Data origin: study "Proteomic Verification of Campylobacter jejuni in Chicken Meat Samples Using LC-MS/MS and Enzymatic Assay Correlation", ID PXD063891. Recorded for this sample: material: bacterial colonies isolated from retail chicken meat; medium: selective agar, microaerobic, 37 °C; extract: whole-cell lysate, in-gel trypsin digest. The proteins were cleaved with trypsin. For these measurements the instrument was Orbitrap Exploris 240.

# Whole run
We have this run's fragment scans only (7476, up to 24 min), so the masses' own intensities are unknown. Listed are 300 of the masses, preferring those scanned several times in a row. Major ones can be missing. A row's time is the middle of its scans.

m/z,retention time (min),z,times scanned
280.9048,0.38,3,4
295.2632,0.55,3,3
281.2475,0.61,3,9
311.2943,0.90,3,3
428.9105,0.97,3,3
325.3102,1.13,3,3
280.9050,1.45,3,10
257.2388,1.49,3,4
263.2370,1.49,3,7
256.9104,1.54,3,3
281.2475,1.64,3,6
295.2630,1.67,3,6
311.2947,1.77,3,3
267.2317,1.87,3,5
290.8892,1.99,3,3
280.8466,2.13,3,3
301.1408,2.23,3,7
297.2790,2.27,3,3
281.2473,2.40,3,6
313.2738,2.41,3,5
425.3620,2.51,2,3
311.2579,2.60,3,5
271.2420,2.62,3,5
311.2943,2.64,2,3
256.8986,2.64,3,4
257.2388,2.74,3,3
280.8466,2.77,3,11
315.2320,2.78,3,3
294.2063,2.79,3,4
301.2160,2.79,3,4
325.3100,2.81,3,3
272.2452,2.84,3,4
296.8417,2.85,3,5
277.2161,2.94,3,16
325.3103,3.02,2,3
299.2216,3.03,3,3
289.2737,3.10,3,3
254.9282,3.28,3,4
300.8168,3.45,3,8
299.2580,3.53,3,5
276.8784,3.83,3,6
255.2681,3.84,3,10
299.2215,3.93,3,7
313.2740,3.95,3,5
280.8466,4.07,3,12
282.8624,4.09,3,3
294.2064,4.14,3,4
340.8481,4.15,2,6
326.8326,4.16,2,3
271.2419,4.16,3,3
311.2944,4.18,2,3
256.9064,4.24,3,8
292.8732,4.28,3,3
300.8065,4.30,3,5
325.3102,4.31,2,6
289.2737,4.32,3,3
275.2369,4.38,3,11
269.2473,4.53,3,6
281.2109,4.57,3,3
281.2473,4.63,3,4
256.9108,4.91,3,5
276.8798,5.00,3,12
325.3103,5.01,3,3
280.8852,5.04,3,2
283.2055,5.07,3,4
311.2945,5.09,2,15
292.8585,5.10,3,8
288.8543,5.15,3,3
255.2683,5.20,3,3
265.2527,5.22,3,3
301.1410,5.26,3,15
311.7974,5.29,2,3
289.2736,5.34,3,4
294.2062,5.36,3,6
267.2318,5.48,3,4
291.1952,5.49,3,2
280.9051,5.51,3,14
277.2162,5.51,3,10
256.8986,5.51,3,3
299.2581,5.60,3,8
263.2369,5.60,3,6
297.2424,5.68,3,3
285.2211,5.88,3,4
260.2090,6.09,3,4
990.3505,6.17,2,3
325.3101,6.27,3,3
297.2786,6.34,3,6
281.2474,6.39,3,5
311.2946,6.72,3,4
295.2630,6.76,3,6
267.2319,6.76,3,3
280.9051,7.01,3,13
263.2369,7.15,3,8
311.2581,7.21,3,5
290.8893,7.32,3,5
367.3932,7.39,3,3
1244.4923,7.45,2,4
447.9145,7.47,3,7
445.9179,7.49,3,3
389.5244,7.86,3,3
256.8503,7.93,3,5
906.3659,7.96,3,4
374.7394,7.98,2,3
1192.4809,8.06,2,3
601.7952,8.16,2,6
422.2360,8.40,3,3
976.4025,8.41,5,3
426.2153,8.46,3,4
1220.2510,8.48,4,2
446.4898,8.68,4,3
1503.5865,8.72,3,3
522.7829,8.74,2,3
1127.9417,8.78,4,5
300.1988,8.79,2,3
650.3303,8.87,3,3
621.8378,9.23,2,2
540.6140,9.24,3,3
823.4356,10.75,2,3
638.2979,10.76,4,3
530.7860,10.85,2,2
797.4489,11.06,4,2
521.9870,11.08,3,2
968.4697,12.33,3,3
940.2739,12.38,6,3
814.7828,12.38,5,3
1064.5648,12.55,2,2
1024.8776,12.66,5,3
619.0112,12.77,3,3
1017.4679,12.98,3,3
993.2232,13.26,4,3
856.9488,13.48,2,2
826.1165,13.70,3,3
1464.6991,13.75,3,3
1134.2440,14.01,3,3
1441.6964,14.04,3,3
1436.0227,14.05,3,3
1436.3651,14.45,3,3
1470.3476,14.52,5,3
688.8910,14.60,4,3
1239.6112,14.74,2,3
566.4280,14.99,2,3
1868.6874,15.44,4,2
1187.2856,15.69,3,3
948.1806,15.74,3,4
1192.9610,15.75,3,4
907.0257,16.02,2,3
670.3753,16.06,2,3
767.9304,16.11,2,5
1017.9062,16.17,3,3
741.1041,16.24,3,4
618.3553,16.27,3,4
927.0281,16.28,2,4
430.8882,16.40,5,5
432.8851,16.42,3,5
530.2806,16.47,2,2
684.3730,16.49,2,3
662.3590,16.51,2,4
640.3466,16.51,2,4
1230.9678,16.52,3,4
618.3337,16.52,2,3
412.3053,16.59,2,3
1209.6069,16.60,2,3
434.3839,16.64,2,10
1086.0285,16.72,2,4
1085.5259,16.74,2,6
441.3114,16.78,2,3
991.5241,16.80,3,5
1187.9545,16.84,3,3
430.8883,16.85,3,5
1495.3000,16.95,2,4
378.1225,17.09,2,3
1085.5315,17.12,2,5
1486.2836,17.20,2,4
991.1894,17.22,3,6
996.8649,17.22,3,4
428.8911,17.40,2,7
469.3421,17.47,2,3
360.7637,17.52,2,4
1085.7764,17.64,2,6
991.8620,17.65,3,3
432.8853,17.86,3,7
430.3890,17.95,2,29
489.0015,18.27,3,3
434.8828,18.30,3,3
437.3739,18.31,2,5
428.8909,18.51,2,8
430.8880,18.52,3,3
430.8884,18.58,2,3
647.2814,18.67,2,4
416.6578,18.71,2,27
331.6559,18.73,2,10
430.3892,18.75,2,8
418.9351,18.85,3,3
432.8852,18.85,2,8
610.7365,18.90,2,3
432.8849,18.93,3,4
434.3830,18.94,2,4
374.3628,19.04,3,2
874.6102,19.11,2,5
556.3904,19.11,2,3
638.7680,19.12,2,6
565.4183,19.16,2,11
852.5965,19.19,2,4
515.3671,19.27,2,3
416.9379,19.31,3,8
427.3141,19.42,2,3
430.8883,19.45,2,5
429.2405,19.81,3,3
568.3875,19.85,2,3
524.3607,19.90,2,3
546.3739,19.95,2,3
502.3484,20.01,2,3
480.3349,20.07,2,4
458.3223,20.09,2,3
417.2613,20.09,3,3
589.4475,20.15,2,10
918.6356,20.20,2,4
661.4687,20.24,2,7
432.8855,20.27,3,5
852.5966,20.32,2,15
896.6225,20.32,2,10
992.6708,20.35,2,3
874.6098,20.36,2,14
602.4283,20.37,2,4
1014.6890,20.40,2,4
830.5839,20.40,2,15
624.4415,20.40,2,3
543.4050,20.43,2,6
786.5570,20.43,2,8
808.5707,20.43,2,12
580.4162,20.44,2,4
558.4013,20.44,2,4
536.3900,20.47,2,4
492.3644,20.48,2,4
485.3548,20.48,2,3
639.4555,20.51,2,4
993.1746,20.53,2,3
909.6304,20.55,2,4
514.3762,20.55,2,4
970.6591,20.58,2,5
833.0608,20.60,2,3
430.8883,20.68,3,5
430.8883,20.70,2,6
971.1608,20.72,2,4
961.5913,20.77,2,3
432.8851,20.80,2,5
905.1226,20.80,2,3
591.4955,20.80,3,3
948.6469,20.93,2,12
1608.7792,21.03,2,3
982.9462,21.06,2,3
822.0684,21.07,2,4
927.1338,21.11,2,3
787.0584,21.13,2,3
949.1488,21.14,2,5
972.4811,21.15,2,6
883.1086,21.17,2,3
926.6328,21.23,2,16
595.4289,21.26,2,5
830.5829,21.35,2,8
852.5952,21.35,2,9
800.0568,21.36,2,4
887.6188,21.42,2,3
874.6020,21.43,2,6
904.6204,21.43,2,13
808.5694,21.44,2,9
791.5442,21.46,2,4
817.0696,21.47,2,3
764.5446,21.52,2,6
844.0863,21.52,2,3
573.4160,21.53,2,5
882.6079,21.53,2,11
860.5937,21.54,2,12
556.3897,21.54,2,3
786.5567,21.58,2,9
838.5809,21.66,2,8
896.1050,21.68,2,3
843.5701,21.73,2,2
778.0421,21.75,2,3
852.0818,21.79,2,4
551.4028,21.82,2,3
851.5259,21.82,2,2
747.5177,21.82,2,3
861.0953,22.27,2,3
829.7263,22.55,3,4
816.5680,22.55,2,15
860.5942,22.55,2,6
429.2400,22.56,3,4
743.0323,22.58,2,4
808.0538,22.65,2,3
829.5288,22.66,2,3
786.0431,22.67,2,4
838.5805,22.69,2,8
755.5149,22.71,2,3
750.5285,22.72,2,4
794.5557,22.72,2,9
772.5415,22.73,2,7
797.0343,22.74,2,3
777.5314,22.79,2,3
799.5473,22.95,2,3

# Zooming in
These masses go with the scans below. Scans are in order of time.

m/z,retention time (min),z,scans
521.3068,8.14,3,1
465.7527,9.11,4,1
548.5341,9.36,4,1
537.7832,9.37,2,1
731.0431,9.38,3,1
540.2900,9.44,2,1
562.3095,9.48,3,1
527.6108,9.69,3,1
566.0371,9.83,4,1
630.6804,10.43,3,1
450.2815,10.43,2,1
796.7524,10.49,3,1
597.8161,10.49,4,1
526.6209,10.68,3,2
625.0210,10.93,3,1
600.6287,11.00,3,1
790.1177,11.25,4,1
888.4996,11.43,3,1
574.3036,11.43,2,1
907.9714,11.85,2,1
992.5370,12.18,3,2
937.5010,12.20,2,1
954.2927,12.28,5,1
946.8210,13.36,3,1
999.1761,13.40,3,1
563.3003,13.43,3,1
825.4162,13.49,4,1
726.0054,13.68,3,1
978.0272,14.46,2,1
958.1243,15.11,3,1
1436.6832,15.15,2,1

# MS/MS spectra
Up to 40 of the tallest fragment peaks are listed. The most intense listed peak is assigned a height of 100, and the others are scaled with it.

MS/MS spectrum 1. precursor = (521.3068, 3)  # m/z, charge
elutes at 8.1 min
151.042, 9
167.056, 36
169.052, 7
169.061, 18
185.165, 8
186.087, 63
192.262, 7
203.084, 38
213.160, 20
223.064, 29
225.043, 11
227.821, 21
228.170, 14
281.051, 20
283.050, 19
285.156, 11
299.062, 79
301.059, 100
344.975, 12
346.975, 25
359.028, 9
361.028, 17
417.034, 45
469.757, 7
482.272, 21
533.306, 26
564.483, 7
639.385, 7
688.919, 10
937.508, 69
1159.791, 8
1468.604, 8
Marked peaks: 937.508 is y9 | 186.087 is b2 | 533.306 is y10²⁺ | 482.272 is y4 | 169.061 is b2-NH3 | 285.156 is b3 | 688.919 is y13²⁺ | 639.385 is y12²⁺
Best hit: GQVIVKPGSITPHTK
Confidence: highly likely, 90%

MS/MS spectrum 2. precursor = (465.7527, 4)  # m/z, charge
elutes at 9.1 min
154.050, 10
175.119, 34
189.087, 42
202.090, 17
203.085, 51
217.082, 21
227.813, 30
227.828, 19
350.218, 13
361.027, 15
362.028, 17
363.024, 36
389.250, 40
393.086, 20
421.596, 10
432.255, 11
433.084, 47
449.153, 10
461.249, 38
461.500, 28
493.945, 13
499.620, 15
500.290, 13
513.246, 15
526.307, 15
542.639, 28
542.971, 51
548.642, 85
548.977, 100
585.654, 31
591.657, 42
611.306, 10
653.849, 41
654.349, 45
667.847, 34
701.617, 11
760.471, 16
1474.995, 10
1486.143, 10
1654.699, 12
Marked peaks: 548.977 is y13³⁺ M+1 | 548.642 is y13³⁺ | 189.087 is a2 | 591.657 is y14³⁺ | 389.250 is y3 | 461.249 is p-H2O⁴⁺ | 175.119 is y1 | 667.847 is b11²⁺ | 461.500 is p-NH3⁴⁺ | 217.082 is b2 | 513.246 is b8²⁺ | 499.620 is y12³⁺ | 526.307 is y4 | 350.218 is y9³⁺ | 611.306 is b10²⁺
Best hit: SEFYREGRVPLHTLR
Confidence: almost certain, 99%

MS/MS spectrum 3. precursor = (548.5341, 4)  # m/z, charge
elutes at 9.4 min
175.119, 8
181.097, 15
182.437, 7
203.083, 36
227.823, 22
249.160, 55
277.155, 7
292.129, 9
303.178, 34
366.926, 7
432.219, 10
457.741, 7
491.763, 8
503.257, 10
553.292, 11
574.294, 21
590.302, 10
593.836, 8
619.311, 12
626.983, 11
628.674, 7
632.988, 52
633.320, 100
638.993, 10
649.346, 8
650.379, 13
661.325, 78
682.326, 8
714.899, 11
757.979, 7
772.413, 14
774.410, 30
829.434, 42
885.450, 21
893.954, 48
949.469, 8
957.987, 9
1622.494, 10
Marked peaks: 661.325 is y6 | 249.160 is a2 | 893.954 is y15²⁺ | 829.434 is y14²⁺ | 303.178 is y2 | 774.410 is y7 | 885.450 is y15-NH3²⁺ | 574.294 is y5 | 772.413 is y13²⁺ | 650.379 is y11²⁺ | 553.292 is y14³⁺ | 714.899 is y12²⁺ | 503.257 is y4 | 638.993 is y16³⁺ | 432.219 is y3 | 292.129 is internal YQ | 957.987 is y16²⁺ | 175.119 is y1 | 593.836 is y10²⁺ | 949.469 is y16-NH3²⁺ | 277.155 is b2
Best hit: LYQENDELRQKLSAAEQR
Confidence: almost certain, 99%

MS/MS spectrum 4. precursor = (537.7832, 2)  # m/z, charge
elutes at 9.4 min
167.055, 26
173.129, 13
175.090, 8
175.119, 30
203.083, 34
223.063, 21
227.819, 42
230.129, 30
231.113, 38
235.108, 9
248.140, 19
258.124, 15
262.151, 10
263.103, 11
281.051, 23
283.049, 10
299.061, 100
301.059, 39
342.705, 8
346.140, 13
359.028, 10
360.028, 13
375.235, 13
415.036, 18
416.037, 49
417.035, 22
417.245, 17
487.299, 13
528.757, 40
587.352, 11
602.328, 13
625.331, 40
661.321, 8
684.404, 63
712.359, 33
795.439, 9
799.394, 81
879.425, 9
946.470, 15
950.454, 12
Marked peaks: 684.404 is y7 | 417.245 is y4 | 587.352 is y6 | 263.103 is b2 | 795.439 is y8-NH3 | 235.108 is a2 | 342.705 is y7²⁺
Best hit: FDQPGLGNVK
Confidence: highly likely, 85%

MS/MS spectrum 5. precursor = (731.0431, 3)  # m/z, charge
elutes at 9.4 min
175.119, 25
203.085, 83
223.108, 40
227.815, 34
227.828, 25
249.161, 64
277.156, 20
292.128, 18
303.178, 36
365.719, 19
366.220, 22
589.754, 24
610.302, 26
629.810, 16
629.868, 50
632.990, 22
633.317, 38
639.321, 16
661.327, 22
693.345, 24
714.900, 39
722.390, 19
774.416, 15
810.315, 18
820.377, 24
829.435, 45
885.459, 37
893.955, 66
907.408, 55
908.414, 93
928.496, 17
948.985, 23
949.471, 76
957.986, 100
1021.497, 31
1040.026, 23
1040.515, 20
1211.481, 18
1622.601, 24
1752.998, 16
Same neutral mass as scan 3, at another charge and at about the same time. Recurring here: that scan's y1, y2, y6, y7, y12²⁺, y14²⁺, y15²⁺ and y16²⁺.
Marked peaks: 957.986 is y16²⁺ | 949.471 is y16-NH3²⁺ | 893.955 is y15²⁺ | 249.161 is a2 | 829.435 is y14²⁺ | 714.900 is y12²⁺ | 303.178 is y2 | 175.119 is y1 | 693.345 is y17³⁺ | 948.985 is y16-H2O²⁺ | 661.327 is y6 | 277.156 is b2 | 292.128 is internal YQ | 774.416 is y7
Best hit: LYQENDELRQKLSAAEQR
Confidence: highly likely, 90%

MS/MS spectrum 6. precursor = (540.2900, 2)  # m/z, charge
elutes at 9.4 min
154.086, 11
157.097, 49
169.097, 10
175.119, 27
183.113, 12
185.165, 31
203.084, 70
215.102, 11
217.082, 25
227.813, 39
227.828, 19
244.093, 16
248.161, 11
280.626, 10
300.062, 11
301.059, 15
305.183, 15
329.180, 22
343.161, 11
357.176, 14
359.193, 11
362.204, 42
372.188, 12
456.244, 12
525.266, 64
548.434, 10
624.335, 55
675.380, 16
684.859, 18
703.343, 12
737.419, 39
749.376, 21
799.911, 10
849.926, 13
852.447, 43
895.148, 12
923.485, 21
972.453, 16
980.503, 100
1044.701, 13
Marked peaks: 980.503 is y10 | 525.266 is y5 | 624.335 is y6 | 357.176 is internal DGLA | 456.244 is b5 | 215.102 is b2
Best hit: VDGLAVSFGSK
Confidence: about even, 60%
Competing matches: VDGALVSFGSK, less likely, 30%
These differ by one swap of neighbours.

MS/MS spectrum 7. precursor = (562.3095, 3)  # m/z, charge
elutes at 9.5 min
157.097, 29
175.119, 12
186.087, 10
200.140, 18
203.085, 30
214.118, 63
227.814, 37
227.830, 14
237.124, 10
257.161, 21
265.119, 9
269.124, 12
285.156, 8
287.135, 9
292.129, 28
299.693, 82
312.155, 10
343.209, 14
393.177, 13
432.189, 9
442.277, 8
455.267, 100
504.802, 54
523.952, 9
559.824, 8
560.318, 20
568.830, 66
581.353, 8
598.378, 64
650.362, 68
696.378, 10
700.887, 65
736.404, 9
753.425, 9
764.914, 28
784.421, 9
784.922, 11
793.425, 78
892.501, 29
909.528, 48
Marked peaks: 455.267 is y8²⁺ | 299.693 is y5²⁺ | 793.425 is y15²⁺ | 650.362 is y11²⁺ | 568.830 is y10²⁺ | 700.887 is y12²⁺ | 598.378 is y5 | 214.118 is b3 | 504.802 is y9²⁺ | 909.528 is y8 | 892.501 is y8-NH3 | 157.097 is b2 | 292.129 is internal YQ | 764.914 is y14²⁺ | 257.161 is a4 | 560.318 is y10-NH3²⁺ | 343.209 is y3 | 393.177 is internal TYQ | 175.119 is y1 | 784.922 is y15-H2O²⁺ M+1 | 312.155 is internal PVD | 237.124 is internal TY-CO | 186.087 is internal GGA | 696.378 is y6-NH3 | 265.119 is internal TY | 736.404 is y13²⁺ | 784.421 is y15-H2O²⁺ | 287.135 is internal GGAT | 559.824 is y10-H2O²⁺ | 285.156 is b4 | 581.353 is y5-NH3
Best hit: VGGATYQVPVDVRPAR
Confidence: almost certain, 99%

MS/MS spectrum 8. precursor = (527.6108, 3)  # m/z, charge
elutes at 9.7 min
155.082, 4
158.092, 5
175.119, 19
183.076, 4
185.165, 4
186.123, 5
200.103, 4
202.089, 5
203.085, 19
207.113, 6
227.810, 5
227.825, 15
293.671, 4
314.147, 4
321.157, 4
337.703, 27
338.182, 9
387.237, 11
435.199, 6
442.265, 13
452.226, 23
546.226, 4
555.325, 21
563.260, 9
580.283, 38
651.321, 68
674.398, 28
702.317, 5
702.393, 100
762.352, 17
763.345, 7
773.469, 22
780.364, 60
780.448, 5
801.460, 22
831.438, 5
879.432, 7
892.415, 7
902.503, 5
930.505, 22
Marked peaks: 702.393 is b6 | 651.321 is y5 | 780.364 is y6 | 580.283 is y4 | 674.398 is a6 | 452.226 is y3 | 801.460 is b7 | 930.505 is b8 | 773.469 is a7 | 555.325 is b5 | 175.119 is y1 | 762.352 is y6-H2O | 338.182 is y2 | 563.260 is y4-NH3 | 879.432 is y7 | 435.199 is y3-NH3 | 158.092 is y1-NH3 | 200.103 is internal AQ | 321.157 is y2-NH3 | 314.147 is internal AQN | 185.165 is a2
Best hit: VIRDAFVEAQNYR
Confidence: almost certain, 99%

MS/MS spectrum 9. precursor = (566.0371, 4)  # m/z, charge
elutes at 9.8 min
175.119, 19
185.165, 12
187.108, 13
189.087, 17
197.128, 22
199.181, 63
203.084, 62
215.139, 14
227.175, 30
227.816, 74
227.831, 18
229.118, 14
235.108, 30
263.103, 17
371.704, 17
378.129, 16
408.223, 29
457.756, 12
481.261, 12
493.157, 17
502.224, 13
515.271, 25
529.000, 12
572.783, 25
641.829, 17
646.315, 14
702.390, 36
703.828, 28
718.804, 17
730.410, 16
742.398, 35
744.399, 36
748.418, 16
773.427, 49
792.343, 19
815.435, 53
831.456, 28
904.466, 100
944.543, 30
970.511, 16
Marked peaks: 815.435 is y8 | 744.399 is y7 | 742.398 is b6 | 408.223 is y8²⁺ | 703.828 is y13²⁺ | 515.271 is y10²⁺ | 572.783 is y11²⁺ | 371.704 is b6²⁺ | 493.157 is internal DFDD | 378.129 is internal DFD | 970.511 is b8 | 646.315 is y12²⁺ | 457.756 is y9²⁺
Best hit: LKELEEIDFDDVAGSSHTKK
Confidence: highly likely, 90%

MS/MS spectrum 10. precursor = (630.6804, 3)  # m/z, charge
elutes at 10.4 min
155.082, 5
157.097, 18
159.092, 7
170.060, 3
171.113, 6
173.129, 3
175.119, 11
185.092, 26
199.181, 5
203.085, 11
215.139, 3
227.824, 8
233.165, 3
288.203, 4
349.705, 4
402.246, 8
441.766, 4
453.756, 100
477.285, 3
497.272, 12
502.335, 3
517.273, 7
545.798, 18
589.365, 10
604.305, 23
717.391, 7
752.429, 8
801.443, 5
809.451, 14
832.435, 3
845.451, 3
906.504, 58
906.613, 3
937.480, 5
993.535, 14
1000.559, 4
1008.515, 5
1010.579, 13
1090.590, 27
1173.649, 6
Marked peaks: 604.305 is y6 | 1010.579 is b10 | 175.119 is y1 | 402.246 is y4 | 517.273 is y5 | 717.391 is y7 | 1173.649 is b11 | 937.480 is y9 | 1008.515 is y10 | 199.181 is a2 | 441.766 is b8²⁺ | 349.705 is b6²⁺ | 832.435 is y16²⁺ | 477.285 is b9²⁺
Best hit: LLARPM(ox)LAAGYISN(deam)GVAR
Confidence: almost certain, 98%

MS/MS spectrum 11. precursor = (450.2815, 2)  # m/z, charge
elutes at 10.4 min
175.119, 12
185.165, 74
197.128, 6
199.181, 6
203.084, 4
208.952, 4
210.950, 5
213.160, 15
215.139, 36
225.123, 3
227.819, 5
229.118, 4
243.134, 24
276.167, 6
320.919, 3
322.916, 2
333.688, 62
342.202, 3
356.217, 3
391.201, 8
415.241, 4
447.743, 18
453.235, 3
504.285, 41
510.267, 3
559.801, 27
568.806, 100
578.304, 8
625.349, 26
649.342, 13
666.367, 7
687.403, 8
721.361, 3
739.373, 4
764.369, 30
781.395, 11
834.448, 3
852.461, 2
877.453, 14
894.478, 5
Marked peaks: none made
Best hit: no reliable match

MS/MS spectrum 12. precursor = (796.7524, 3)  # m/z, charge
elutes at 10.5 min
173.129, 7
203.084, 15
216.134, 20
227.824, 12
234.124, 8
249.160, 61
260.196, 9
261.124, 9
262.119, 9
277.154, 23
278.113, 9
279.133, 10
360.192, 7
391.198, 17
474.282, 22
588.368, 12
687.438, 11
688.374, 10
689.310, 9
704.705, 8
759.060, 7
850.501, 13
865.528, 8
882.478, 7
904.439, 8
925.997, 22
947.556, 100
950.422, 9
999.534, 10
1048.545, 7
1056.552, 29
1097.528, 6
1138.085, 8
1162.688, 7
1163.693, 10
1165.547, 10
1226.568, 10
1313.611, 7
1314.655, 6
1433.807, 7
Marked peaks: 947.556 is y8 | 249.160 is a2 | 1056.552 is y19²⁺ | 277.154 is b2 | 474.282 is y8²⁺ | 925.997 is y17²⁺ | 216.134 is internal SK | 391.198 is b3 | 850.501 is y7 | 588.368 is y5 | 687.438 is y6 | 999.534 is y18²⁺ | 1226.568 is b11 | 278.113 is internal YN | 261.124 is internal PY | 260.196 is y2 | 262.119 is internal NF | 234.124 is internal NF-CO | 704.705 is y19³⁺ | 1138.085 is y20²⁺ | 1313.611 is b12 | 882.478 is y16²⁺ | 1162.688 is y10 | 1433.807 is y13 | 360.192 is internal PYV | 759.060 is y20³⁺ | 1097.528 is b10
Best hit: IYNFSSKDAAESKPYVSQLLK
Confidence: almost certain, 99%

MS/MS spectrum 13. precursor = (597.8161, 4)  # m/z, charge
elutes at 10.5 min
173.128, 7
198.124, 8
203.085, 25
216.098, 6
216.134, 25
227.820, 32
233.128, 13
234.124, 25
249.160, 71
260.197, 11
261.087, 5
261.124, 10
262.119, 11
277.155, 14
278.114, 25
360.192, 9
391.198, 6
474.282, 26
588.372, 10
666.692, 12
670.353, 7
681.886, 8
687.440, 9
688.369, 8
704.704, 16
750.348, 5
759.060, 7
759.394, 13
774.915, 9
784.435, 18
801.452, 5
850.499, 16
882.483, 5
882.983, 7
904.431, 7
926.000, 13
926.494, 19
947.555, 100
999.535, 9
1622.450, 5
The same neutral mass as scan 12, at another charge and at about the same time. Recurring here: that scan's y7, y8, y8²⁺, y16²⁺, y17²⁺, y18²⁺, y19³⁺ and y20³⁺.
Marked peaks: 947.555 is y8 | 249.160 is a2 | 474.282 is y8²⁺ | 216.134 is internal SK | 234.124 is internal NF-CO | 278.114 is internal YN | 926.494 is y17²⁺ M+1 | 704.704 is y19³⁺ | 850.499 is y7 | 277.155 is b2 | 759.394 is y20³⁺ M+1 | 233.128 is internal PY-CO | 926.000 is y17²⁺ | 666.692 is y18³⁺ | 260.197 is y2 | 262.119 is internal NF | 261.124 is internal PY | 588.372 is y5 | 999.535 is y18²⁺ | 360.192 is internal PYV | 687.440 is y6 | 774.915 is y14²⁺ | 688.369 is internal PYVSQL | 198.124 is internal SK-H2O | 681.886 is y12²⁺ | 759.060 is y20³⁺ | 882.983 is y16²⁺ M+1 | 216.098 is internal SQ | 391.198 is b3 | 882.483 is y16²⁺
Best hit: IYNFSSKDAAESKPYVSQLLK
Confidence: almost certain, 99%

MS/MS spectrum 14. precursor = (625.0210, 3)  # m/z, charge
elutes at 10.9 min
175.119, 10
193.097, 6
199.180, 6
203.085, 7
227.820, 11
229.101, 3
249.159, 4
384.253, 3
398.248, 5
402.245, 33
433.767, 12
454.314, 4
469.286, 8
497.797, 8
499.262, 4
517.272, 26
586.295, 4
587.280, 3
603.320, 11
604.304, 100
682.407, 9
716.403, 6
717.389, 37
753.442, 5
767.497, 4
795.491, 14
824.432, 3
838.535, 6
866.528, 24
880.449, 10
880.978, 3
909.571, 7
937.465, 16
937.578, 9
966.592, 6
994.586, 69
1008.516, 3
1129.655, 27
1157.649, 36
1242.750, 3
Marked peaks: 994.586 is b10 | 1157.649 is b11 | 402.245 is y4 | 1129.655 is a11 | 866.528 is b8 | 795.491 is b7 | 433.767 is b8²⁺ | 603.320 is y6 | 175.119 is y1 | 682.407 is b6 | 497.797 is b10²⁺ | 469.286 is b9²⁺ | 838.535 is a8 | 716.403 is y7 | 966.592 is a10 | 199.180 is a2 | 398.248 is b7²⁺ | 586.295 is y6-NH3 | 767.497 is a7 | 454.314 is b4 | 499.262 is y5-NH3 | 229.101 is internal PM
Best hit: LLARPMLAAGYISNGVAR
Confidence: almost certain, 99%

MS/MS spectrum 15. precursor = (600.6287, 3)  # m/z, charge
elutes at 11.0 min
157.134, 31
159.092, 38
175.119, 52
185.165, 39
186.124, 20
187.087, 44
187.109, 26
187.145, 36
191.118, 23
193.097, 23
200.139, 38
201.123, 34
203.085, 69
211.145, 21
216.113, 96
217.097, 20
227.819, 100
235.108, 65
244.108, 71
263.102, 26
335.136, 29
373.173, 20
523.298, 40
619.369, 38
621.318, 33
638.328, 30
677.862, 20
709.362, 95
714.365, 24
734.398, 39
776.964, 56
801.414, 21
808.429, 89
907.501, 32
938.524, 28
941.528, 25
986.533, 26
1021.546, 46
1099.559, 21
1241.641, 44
Marked peaks: 216.113 is a2 | 709.362 is y6 | 808.429 is y7 | 244.108 is b2 | 175.119 is y1 | 1021.546 is y9 | 1241.641 is y11 | 523.298 is y4 | 159.092 is imm. W | 621.318 is y11²⁺ | 907.501 is y8 | 638.328 is y5 | 335.136 is internal GYN | 373.173 is internal SDIG | 677.862 is y12²⁺
Best hit: GWSDIGYNVVADKYGR
Confidence: almost certain, 99%

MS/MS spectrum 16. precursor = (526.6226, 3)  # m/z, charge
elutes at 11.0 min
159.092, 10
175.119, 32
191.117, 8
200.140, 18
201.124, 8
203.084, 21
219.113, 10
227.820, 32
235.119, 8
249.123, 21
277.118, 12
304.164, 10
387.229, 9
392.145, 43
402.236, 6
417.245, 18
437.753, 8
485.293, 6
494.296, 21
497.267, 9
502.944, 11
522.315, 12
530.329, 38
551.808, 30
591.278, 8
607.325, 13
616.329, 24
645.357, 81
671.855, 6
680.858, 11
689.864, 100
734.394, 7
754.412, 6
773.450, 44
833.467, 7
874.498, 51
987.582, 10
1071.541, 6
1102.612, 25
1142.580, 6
Marked peaks: 689.864 is y11²⁺ | 645.357 is y5 | 874.498 is y7 | 773.450 is y6 | 392.145 is internal FED | 530.329 is y4 | 175.119 is y1 | 551.808 is y9²⁺ | 1102.612 is y9 | 616.329 is y10²⁺ | 249.123 is internal FE-CO | 494.296 is y8²⁺ | 200.140 is b2 | 417.245 is y3 | 607.325 is y10-H2O²⁺ | 277.118 is internal FE | 502.944 is y12³⁺ | 680.858 is y11-H2O²⁺ | 987.582 is y8 | 304.164 is y2 | 387.229 is y6²⁺ | 437.753 is y7²⁺ | 591.278 is b5 | 485.293 is y8-H2O²⁺
Best hit: AKFEDLTKDLLER
Confidence: almost certain, 99%

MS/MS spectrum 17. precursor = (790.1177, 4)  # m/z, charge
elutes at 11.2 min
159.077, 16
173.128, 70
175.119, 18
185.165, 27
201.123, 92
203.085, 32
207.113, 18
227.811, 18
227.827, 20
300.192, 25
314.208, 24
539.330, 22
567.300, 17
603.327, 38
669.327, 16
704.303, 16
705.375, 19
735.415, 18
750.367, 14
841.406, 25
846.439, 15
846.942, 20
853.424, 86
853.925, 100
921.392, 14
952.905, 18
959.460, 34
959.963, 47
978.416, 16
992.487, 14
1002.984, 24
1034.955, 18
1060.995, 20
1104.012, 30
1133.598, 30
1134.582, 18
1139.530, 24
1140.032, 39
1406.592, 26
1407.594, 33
Marked peaks: none made
Best hit: unknown

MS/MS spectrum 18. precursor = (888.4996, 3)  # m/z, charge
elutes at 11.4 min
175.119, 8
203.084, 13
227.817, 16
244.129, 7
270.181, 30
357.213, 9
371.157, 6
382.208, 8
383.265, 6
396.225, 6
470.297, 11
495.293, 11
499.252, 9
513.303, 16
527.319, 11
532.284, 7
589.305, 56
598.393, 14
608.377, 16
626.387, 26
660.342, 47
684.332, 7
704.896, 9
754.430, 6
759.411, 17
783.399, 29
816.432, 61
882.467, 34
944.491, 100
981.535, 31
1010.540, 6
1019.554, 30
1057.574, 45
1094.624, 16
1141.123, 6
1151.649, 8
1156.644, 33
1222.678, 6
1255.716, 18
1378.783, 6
Marked peaks: 944.491 is y11 | 816.432 is y9 | 589.305 is y6 | 660.342 is y7 | 1057.574 is y12 | 1156.644 is y13 | 1019.554 is y22²⁺ | 270.181 is b3 | 626.387 is b7 | 1255.716 is y14 | 759.411 is y8 | 608.377 is b7-H2O | 598.393 is a7 | 527.319 is b6 | 470.297 is b5 | 357.213 is internal LSGV | 704.896 is b15²⁺ | 499.252 is internal PGTDK | 175.119 is y1 | 532.284 is y5 | 244.129 is internal DK | 383.265 is b4 | 754.430 is b16²⁺ | 1141.123 is y25²⁺ | 371.157 is internal PGTD
Best hit: GVLLSGVPGTDKANVVVIGAGVAGTNAAR
Confidence: almost certain, 99%

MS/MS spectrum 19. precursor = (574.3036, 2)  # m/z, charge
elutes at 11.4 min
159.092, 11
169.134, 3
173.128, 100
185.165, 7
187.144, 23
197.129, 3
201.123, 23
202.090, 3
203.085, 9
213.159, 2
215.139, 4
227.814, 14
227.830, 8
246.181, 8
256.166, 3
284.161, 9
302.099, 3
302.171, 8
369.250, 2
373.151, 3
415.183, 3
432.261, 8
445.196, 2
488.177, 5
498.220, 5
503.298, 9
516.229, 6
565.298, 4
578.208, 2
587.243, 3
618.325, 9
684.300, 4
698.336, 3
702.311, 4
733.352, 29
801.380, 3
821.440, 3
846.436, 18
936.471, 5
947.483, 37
Marked peaks: 173.128 is a2 | 947.483 is y8 | 201.123 is b2 | 187.144 is internal LT-CO | 846.436 is y7 | 284.161 is b3-H2O | 203.085 is internal MA | 302.171 is b3 | 215.139 is internal LT | 565.298 is p-H2O²⁺ | 197.129 is internal LT-H2O
Best hit: SLTRNQMAAR
Confidence: about even, 60%

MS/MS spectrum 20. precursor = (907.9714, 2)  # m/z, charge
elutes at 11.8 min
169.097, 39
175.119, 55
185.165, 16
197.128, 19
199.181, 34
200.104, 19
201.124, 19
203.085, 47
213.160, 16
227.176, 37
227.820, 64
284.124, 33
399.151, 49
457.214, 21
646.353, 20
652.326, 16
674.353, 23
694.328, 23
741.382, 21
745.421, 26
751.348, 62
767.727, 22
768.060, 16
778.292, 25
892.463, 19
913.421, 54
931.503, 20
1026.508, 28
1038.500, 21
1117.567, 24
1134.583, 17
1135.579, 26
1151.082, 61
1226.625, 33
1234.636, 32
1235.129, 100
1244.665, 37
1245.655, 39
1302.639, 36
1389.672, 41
Marked peaks: 175.119 is y1 | 1389.672 is y12 | 227.176 is b2 | 1302.639 is y11 | 199.181 is a2 | 745.421 is y6 | 1117.567 is y9 | 646.353 is y5 | 931.503 is y7
Best hit: LIAQSGQDAWVQELTR
Confidence: almost certain, 99%

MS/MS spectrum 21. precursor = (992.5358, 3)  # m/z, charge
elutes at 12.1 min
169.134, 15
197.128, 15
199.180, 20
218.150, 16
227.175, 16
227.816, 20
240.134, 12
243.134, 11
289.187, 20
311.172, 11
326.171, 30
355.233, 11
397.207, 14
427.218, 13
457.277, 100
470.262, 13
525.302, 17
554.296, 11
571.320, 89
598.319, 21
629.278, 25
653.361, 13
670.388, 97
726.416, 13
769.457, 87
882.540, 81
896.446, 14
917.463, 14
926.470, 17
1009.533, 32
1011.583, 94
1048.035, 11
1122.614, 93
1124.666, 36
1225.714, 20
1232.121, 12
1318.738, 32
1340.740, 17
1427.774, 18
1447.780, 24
Marked peaks: 457.277 is y5 | 670.388 is y7 | 1011.583 is y10 | 1122.614 is b11 | 571.320 is y6 | 769.457 is y8 | 882.540 is y9 | 1124.666 is y11 | 1318.738 is b13 | 1009.533 is b10 | 326.171 is internal DLP | 629.278 is internal PVETSD | 1447.780 is b14 | 598.319 is b6 | 199.180 is a2 | 289.187 is y3 | 1225.714 is y12 | 1427.774 is y14 | 926.470 is b18²⁺ | 1340.740 is y13 | 218.150 is y2 | 227.175 is b2 | 169.134 is internal PV-CO | 197.128 is internal PV | 397.207 is internal PADL | 917.463 is b18-H2O²⁺ | 427.218 is internal PVET | 653.361 is y7-NH3 | 726.416 is b7 | 470.262 is b4 | 240.134 is internal PAA | 554.296 is y6-NH3 | 355.233 is b3 | 311.172 is internal VNP | 243.134 is internal LE
Best hit: ILQDGAKPADLPVETSDTLELVVNPAAAK
Confidence: almost certain, 99%

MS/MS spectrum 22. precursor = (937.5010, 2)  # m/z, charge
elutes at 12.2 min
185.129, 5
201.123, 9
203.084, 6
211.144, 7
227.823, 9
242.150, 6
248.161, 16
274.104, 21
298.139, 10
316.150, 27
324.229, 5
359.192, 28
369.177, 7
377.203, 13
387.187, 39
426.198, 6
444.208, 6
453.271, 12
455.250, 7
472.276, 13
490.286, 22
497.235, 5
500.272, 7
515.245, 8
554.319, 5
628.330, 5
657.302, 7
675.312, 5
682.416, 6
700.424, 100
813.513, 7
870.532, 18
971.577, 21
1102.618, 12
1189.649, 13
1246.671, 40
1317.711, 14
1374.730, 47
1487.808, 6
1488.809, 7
Marked peaks: 700.424 is y6 | 1374.730 is y14 | 1246.671 is y12 | 387.187 is b4 | 359.192 is y3-H2O | 316.150 is b3 | 490.286 is y4 | 971.577 is y9 | 274.104 is internal SDA | 870.532 is y8 | 248.161 is y2 | 1317.711 is y13 | 377.203 is y3 | 472.276 is y4-H2O | 1189.649 is y11 | 1102.618 is y10 | 453.271 is internal PIIE | 298.139 is b3-H2O | 201.123 is b2 | 211.144 is internal LP | 369.177 is b4-H2O | 500.272 is b5 | 813.513 is y7 | 1488.809 is y15 M+1 | 242.150 is internal ALG | 1487.808 is y15 | 682.416 is y6-H2O | 554.319 is internal PIIET | 628.330 is b7 | 185.129 is internal AL | 324.229 is internal LPI
Best hit: LSDALGAGSMTGLPIIETK
Confidence: almost certain, 99%

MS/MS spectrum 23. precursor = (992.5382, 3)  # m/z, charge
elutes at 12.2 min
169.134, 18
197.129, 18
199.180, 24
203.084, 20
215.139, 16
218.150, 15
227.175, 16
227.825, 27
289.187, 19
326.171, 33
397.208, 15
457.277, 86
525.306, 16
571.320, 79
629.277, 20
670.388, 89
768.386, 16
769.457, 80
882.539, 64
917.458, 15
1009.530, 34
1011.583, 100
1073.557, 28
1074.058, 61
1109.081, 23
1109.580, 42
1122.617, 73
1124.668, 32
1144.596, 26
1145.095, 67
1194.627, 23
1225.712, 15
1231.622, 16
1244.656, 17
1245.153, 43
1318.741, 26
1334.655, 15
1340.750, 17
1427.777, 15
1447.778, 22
The same precursor as scan 21 and at about the same time. The peaks in common include that scan's y7, y8, y9, y10, y11, y12, y13 and y14.
Marked peaks: 1011.583 is y10 | 670.388 is y7 | 457.277 is y5 | 769.457 is y8 | 571.320 is y6 | 1122.617 is b11 | 1145.095 is b22-NH3²⁺ | 882.539 is y9 | 1245.153 is y25-NH3²⁺ | 1009.530 is b10 | 326.171 is internal DLP | 1124.668 is y11 | 1318.741 is b13 | 1144.596 is b22-H2O²⁺ | 199.180 is a2 | 1194.627 is b23-NH3²⁺ | 1447.778 is b14 | 629.277 is internal PVETSD | 289.187 is y3 | 197.129 is internal PV | 169.134 is internal PV-CO | 1340.750 is y13 | 215.139 is internal TL | 227.175 is b2 | 218.150 is y2 | 1225.712 is y12 | 1427.777 is y14 | 917.458 is b18-H2O²⁺ | 397.208 is internal PADL
Best hit: ILQDGAKPADLPVETSDTLELVVNPAAAK
Confidence: almost certain, 99%

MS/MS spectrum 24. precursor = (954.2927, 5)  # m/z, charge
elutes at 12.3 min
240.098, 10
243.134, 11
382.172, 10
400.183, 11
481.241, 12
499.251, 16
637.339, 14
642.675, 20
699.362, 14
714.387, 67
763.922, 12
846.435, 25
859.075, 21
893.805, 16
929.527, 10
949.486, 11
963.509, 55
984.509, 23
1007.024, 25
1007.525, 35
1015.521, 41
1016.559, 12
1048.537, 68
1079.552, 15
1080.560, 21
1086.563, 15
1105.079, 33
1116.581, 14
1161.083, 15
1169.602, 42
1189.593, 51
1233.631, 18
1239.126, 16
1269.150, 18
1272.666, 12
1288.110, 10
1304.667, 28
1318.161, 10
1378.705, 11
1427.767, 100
Marked peaks: none made
Best hit: none found

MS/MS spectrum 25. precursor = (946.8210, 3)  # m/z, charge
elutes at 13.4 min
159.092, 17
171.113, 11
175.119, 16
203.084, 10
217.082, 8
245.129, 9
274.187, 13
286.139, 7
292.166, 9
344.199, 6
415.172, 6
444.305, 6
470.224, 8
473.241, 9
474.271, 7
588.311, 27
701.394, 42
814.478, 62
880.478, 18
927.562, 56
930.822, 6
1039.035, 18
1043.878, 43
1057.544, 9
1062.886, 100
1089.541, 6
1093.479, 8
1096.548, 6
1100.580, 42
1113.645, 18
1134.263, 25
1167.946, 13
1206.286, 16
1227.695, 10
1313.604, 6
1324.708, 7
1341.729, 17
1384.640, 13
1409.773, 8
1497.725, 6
Marked peaks: 814.478 is y7 | 927.562 is y8 | 701.394 is y6 | 588.311 is y5 | 1113.645 is y9 | 1341.729 is y11 | 159.092 is imm. W | 175.119 is y1 | 274.187 is y2 | 1384.640 is b12 | 1227.695 is y10 | 292.166 is b2 | 473.241 is internal PFVE | 245.129 is internal PF | 217.082 is internal ES | 1324.708 is y11-NH3 | 474.271 is y4 | 1313.604 is b11 | 344.199 is internal PFV | 1497.725 is b13 | 415.172 is internal NNW
Best hit: YKPFVEFESGEAINNWLLLNAEVR
Confidence: almost certain, 99%

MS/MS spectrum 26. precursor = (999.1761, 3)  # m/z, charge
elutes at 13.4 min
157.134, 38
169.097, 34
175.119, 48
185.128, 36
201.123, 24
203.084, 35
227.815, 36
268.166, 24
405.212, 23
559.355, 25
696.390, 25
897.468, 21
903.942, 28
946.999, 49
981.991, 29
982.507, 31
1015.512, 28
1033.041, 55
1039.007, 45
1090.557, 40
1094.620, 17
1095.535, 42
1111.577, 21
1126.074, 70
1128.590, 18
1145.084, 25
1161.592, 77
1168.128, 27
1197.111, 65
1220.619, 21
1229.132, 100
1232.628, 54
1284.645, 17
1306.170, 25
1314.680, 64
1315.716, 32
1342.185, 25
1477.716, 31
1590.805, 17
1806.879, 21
Marked peaks: 1126.074 is y21²⁺ | 1197.111 is y23²⁺ | 1033.041 is y19²⁺ | 1232.628 is y24²⁺ | 946.999 is y17²⁺ | 175.119 is y1 | 1090.557 is y20²⁺ | 157.134 is a2 | 185.128 is b2 | 169.097 is internal AP | 1306.170 is y25²⁺ | 559.355 is y5 | 201.123 is internal VT
Best hit: LAEAFAAAADTAPGAEVVTRDFFDTVAIR
Confidence: highly likely, 90%

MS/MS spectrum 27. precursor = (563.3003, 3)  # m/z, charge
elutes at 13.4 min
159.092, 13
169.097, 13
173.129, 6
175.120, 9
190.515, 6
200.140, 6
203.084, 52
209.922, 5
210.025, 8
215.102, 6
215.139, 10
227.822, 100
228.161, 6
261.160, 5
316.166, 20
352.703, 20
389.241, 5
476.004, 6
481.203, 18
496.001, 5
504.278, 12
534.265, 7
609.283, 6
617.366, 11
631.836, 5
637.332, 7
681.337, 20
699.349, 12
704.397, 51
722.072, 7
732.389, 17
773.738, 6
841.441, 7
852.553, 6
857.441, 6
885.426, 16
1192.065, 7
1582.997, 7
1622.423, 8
Marked peaks: 704.397 is y6 | 681.337 is b6-H2O | 316.166 is internal PAF | 352.703 is y6²⁺ | 885.426 is b7 | 159.092 is imm. W | 699.349 is b6 | 534.265 is b5-H2O | 215.102 is b2 | 389.241 is y3
Best hit: DVIHSFWVPAFLEK
Confidence: highly likely, 90%

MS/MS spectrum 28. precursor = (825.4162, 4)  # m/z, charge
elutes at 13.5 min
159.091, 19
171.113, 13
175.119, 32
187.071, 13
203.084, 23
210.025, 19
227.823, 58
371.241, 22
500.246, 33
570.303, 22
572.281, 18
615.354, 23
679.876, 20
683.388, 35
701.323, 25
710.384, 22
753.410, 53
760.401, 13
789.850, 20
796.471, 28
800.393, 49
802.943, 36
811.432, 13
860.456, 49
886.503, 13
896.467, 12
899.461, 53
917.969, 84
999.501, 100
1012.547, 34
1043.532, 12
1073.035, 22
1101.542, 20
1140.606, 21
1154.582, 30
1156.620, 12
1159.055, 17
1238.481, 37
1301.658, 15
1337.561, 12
Marked peaks: 999.501 is y16²⁺ | 917.969 is y15²⁺ | 753.410 is y12²⁺ | 860.456 is y14²⁺ | 802.943 is y13²⁺ | 683.388 is b6 | 1012.547 is y8-NH3 | 175.119 is y1 | 1154.582 is b11 | 796.471 is b7 | 615.354 is y10²⁺ | 570.303 is b5 | 371.241 is y3 | 1073.035 is y17²⁺ | 1101.542 is y18²⁺ | 679.876 is y11²⁺ | 1159.055 is y19²⁺ | 1301.658 is b12 | 187.071 is internal GE | 760.401 is y6 | 171.113 is internal LG
Best hit: LVHGYLLGEDGFYDDVFESLRLPYEPVR
Confidence: almost certain, 99%

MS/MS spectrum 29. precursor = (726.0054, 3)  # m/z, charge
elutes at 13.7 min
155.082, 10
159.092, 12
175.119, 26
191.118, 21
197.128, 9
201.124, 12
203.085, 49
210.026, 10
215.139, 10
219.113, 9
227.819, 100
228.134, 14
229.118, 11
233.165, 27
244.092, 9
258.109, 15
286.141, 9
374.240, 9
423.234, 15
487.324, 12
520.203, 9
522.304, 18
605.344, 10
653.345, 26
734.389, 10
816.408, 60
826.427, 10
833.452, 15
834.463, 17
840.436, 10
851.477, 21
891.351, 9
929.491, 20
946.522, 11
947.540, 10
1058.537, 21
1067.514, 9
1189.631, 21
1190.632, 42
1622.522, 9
Marked peaks: 816.408 is y6 | 653.345 is y5 | 175.119 is y1 | 191.118 is a2 | 1058.537 is y8 | 929.491 is y7 | 522.304 is y4 | 423.234 is y3 | 258.109 is internal DAA | 891.351 is b10 | 244.092 is internal ADG | 219.113 is b2 | 520.203 is b5
Best hit: AFGEDAADGGVQEIYMVFTR
Confidence: almost certain, 99%

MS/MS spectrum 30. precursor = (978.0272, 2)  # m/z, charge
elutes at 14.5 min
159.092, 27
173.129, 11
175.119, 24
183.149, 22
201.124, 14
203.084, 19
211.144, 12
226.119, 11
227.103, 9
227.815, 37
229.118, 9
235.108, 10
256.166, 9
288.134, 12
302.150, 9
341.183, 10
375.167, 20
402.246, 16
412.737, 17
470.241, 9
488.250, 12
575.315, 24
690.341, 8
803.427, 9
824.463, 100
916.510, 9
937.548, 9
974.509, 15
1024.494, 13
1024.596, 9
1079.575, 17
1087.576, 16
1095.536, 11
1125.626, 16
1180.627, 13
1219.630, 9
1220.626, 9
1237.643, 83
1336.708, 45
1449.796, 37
Marked peaks: 1237.643 is y11 | 1336.708 is y12 | 1449.796 is y13 | 575.315 is y5 | 175.119 is y1 | 375.167 is b4-H2O | 1079.575 is y9 | 201.124 is internal SI | 1180.627 is y10 | 288.134 is b3-H2O | 488.250 is b5-H2O | 173.129 is internal SI-CO | 235.108 is b2 | 1220.626 is y11-NH3 | 229.118 is internal LD | 803.427 is y7 | 916.510 is y8 | 1219.630 is y11-H2O | 690.341 is y6
Best hit: FSASILVGTYLLDTIGER
Confidence: almost certain, 99%

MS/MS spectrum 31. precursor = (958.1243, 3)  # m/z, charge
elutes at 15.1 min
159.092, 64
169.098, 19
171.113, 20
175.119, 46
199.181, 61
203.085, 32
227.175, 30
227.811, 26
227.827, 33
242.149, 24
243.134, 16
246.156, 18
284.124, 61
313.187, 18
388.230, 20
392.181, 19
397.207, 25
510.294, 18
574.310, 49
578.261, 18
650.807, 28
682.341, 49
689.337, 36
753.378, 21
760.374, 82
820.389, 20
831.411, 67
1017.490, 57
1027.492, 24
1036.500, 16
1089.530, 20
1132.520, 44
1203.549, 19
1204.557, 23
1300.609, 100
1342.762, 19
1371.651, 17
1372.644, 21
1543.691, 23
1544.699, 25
Marked peaks: 1300.609 is y12 | 760.374 is y7 | 831.411 is y8 | 159.092 is imm. W | 199.181 is internal LL-CO | 284.124 is internal EPG | 1017.490 is y9 | 574.310 is y5 | 175.119 is y1 | 1132.520 is y10 | 689.337 is y6 | 227.175 is internal LL | 650.807 is y12²⁺ | 397.207 is internal LEPG | 1544.699 is y15 M+1 | 1543.691 is y15 | 1204.557 is y11 M+1 | 1372.644 is y13 M+1 | 388.230 is y4 | 171.113 is internal LG | 820.389 is b6 | 1203.549 is y11 | 392.181 is b3 | 169.098 is internal AP | 510.294 is internal PGELL | 578.261 is b4 | 246.156 is y2 | 1371.651 is y13 | 243.134 is internal LE
Best hit: LYDWLEPGELLGDAPADWAADWAAAR
Confidence: almost certain, 99%

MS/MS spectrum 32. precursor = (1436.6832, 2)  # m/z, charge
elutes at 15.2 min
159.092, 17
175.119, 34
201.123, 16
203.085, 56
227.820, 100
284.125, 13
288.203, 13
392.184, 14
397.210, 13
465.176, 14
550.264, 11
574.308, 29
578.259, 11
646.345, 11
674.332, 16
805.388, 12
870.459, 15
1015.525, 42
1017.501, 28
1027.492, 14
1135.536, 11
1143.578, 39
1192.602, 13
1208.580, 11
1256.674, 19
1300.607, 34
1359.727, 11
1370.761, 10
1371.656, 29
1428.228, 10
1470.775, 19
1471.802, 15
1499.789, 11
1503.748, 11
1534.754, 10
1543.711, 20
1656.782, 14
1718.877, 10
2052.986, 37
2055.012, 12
The same neutral mass as scan 31, at another charge and at about the same time. Shared peaks include scan 31's b3, b4, y1, y5, y9, y12, y13 and y15.
Marked peaks: 2052.986 is y20 | 1300.607 is y12 | 175.119 is y1 | 574.308 is y5 | 1371.656 is y13 | 1017.501 is y9 | 1543.711 is y15 | 159.092 is imm. W | 392.184 is b3 | 1656.782 is y16 | 465.176 is internal YDW | 397.210 is internal LEPG | 284.125 is internal EPG | 578.259 is b4
Best hit: LYDWLEPGELLGDAPADWAADWAAAR
Confidence: highly likely, 90%

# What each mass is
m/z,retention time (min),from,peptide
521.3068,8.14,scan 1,GQVIVKPGSITPHTK
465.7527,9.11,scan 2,SEFYREGRVPLHTLR
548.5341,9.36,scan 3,LYQENDELRQKLSAAEQR
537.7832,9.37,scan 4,FDQPGLGNVK
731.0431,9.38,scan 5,LYQENDELRQKLSAAEQR
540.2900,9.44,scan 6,VDGLAVSFGSK (uncertain)
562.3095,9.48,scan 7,VGGATYQVPVDVRPAR
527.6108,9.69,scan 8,VIRDAFVEAQNYR
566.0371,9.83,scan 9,LKELEEIDFDDVAGSSHTKK
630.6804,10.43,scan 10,LLARPM(ox)LAAGYISN(deam)GVAR
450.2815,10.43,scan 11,unlabelled
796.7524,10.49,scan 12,IYNFSSKDAAESKPYVSQLLK
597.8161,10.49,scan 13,IYNFSSKDAAESKPYVSQLLK
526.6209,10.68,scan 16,AKFEDLTKDLLER
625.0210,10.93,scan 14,LLARPMLAAGYISNGVAR
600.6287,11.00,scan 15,GWSDIGYNVVADKYGR
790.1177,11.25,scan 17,unlabelled
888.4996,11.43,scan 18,GVLLSGVPGTDKANVVVIGAGVAGTNAAR
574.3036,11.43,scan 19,SLTRNQMAAR (uncertain)
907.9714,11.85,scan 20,LIAQSGQDAWVQELTR
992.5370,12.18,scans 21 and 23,ILQDGAKPADLPVETSDTLELVVNPAAAK
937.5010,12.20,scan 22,LSDALGAGSMTGLPIIETK
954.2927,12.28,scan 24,unlabelled
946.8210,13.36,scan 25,YKPFVEFESGEAINNWLLLNAEVR
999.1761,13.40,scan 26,LAEAFAAAADTAPGAEVVTRDFFDTVAIR
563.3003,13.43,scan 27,DVIHSFWVPAFLEK
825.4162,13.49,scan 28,LVHGYLLGEDGFYDDVFESLRLPYEPVR
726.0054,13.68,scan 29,AFGEDAADGGVQEIYMVFTR
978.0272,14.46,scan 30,FSASILVGTYLLDTIGER
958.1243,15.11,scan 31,LYDWLEPGELLGDAPADWAADWAAAR
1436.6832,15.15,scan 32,LYDWLEPGELLGDAPADWAADWAAAR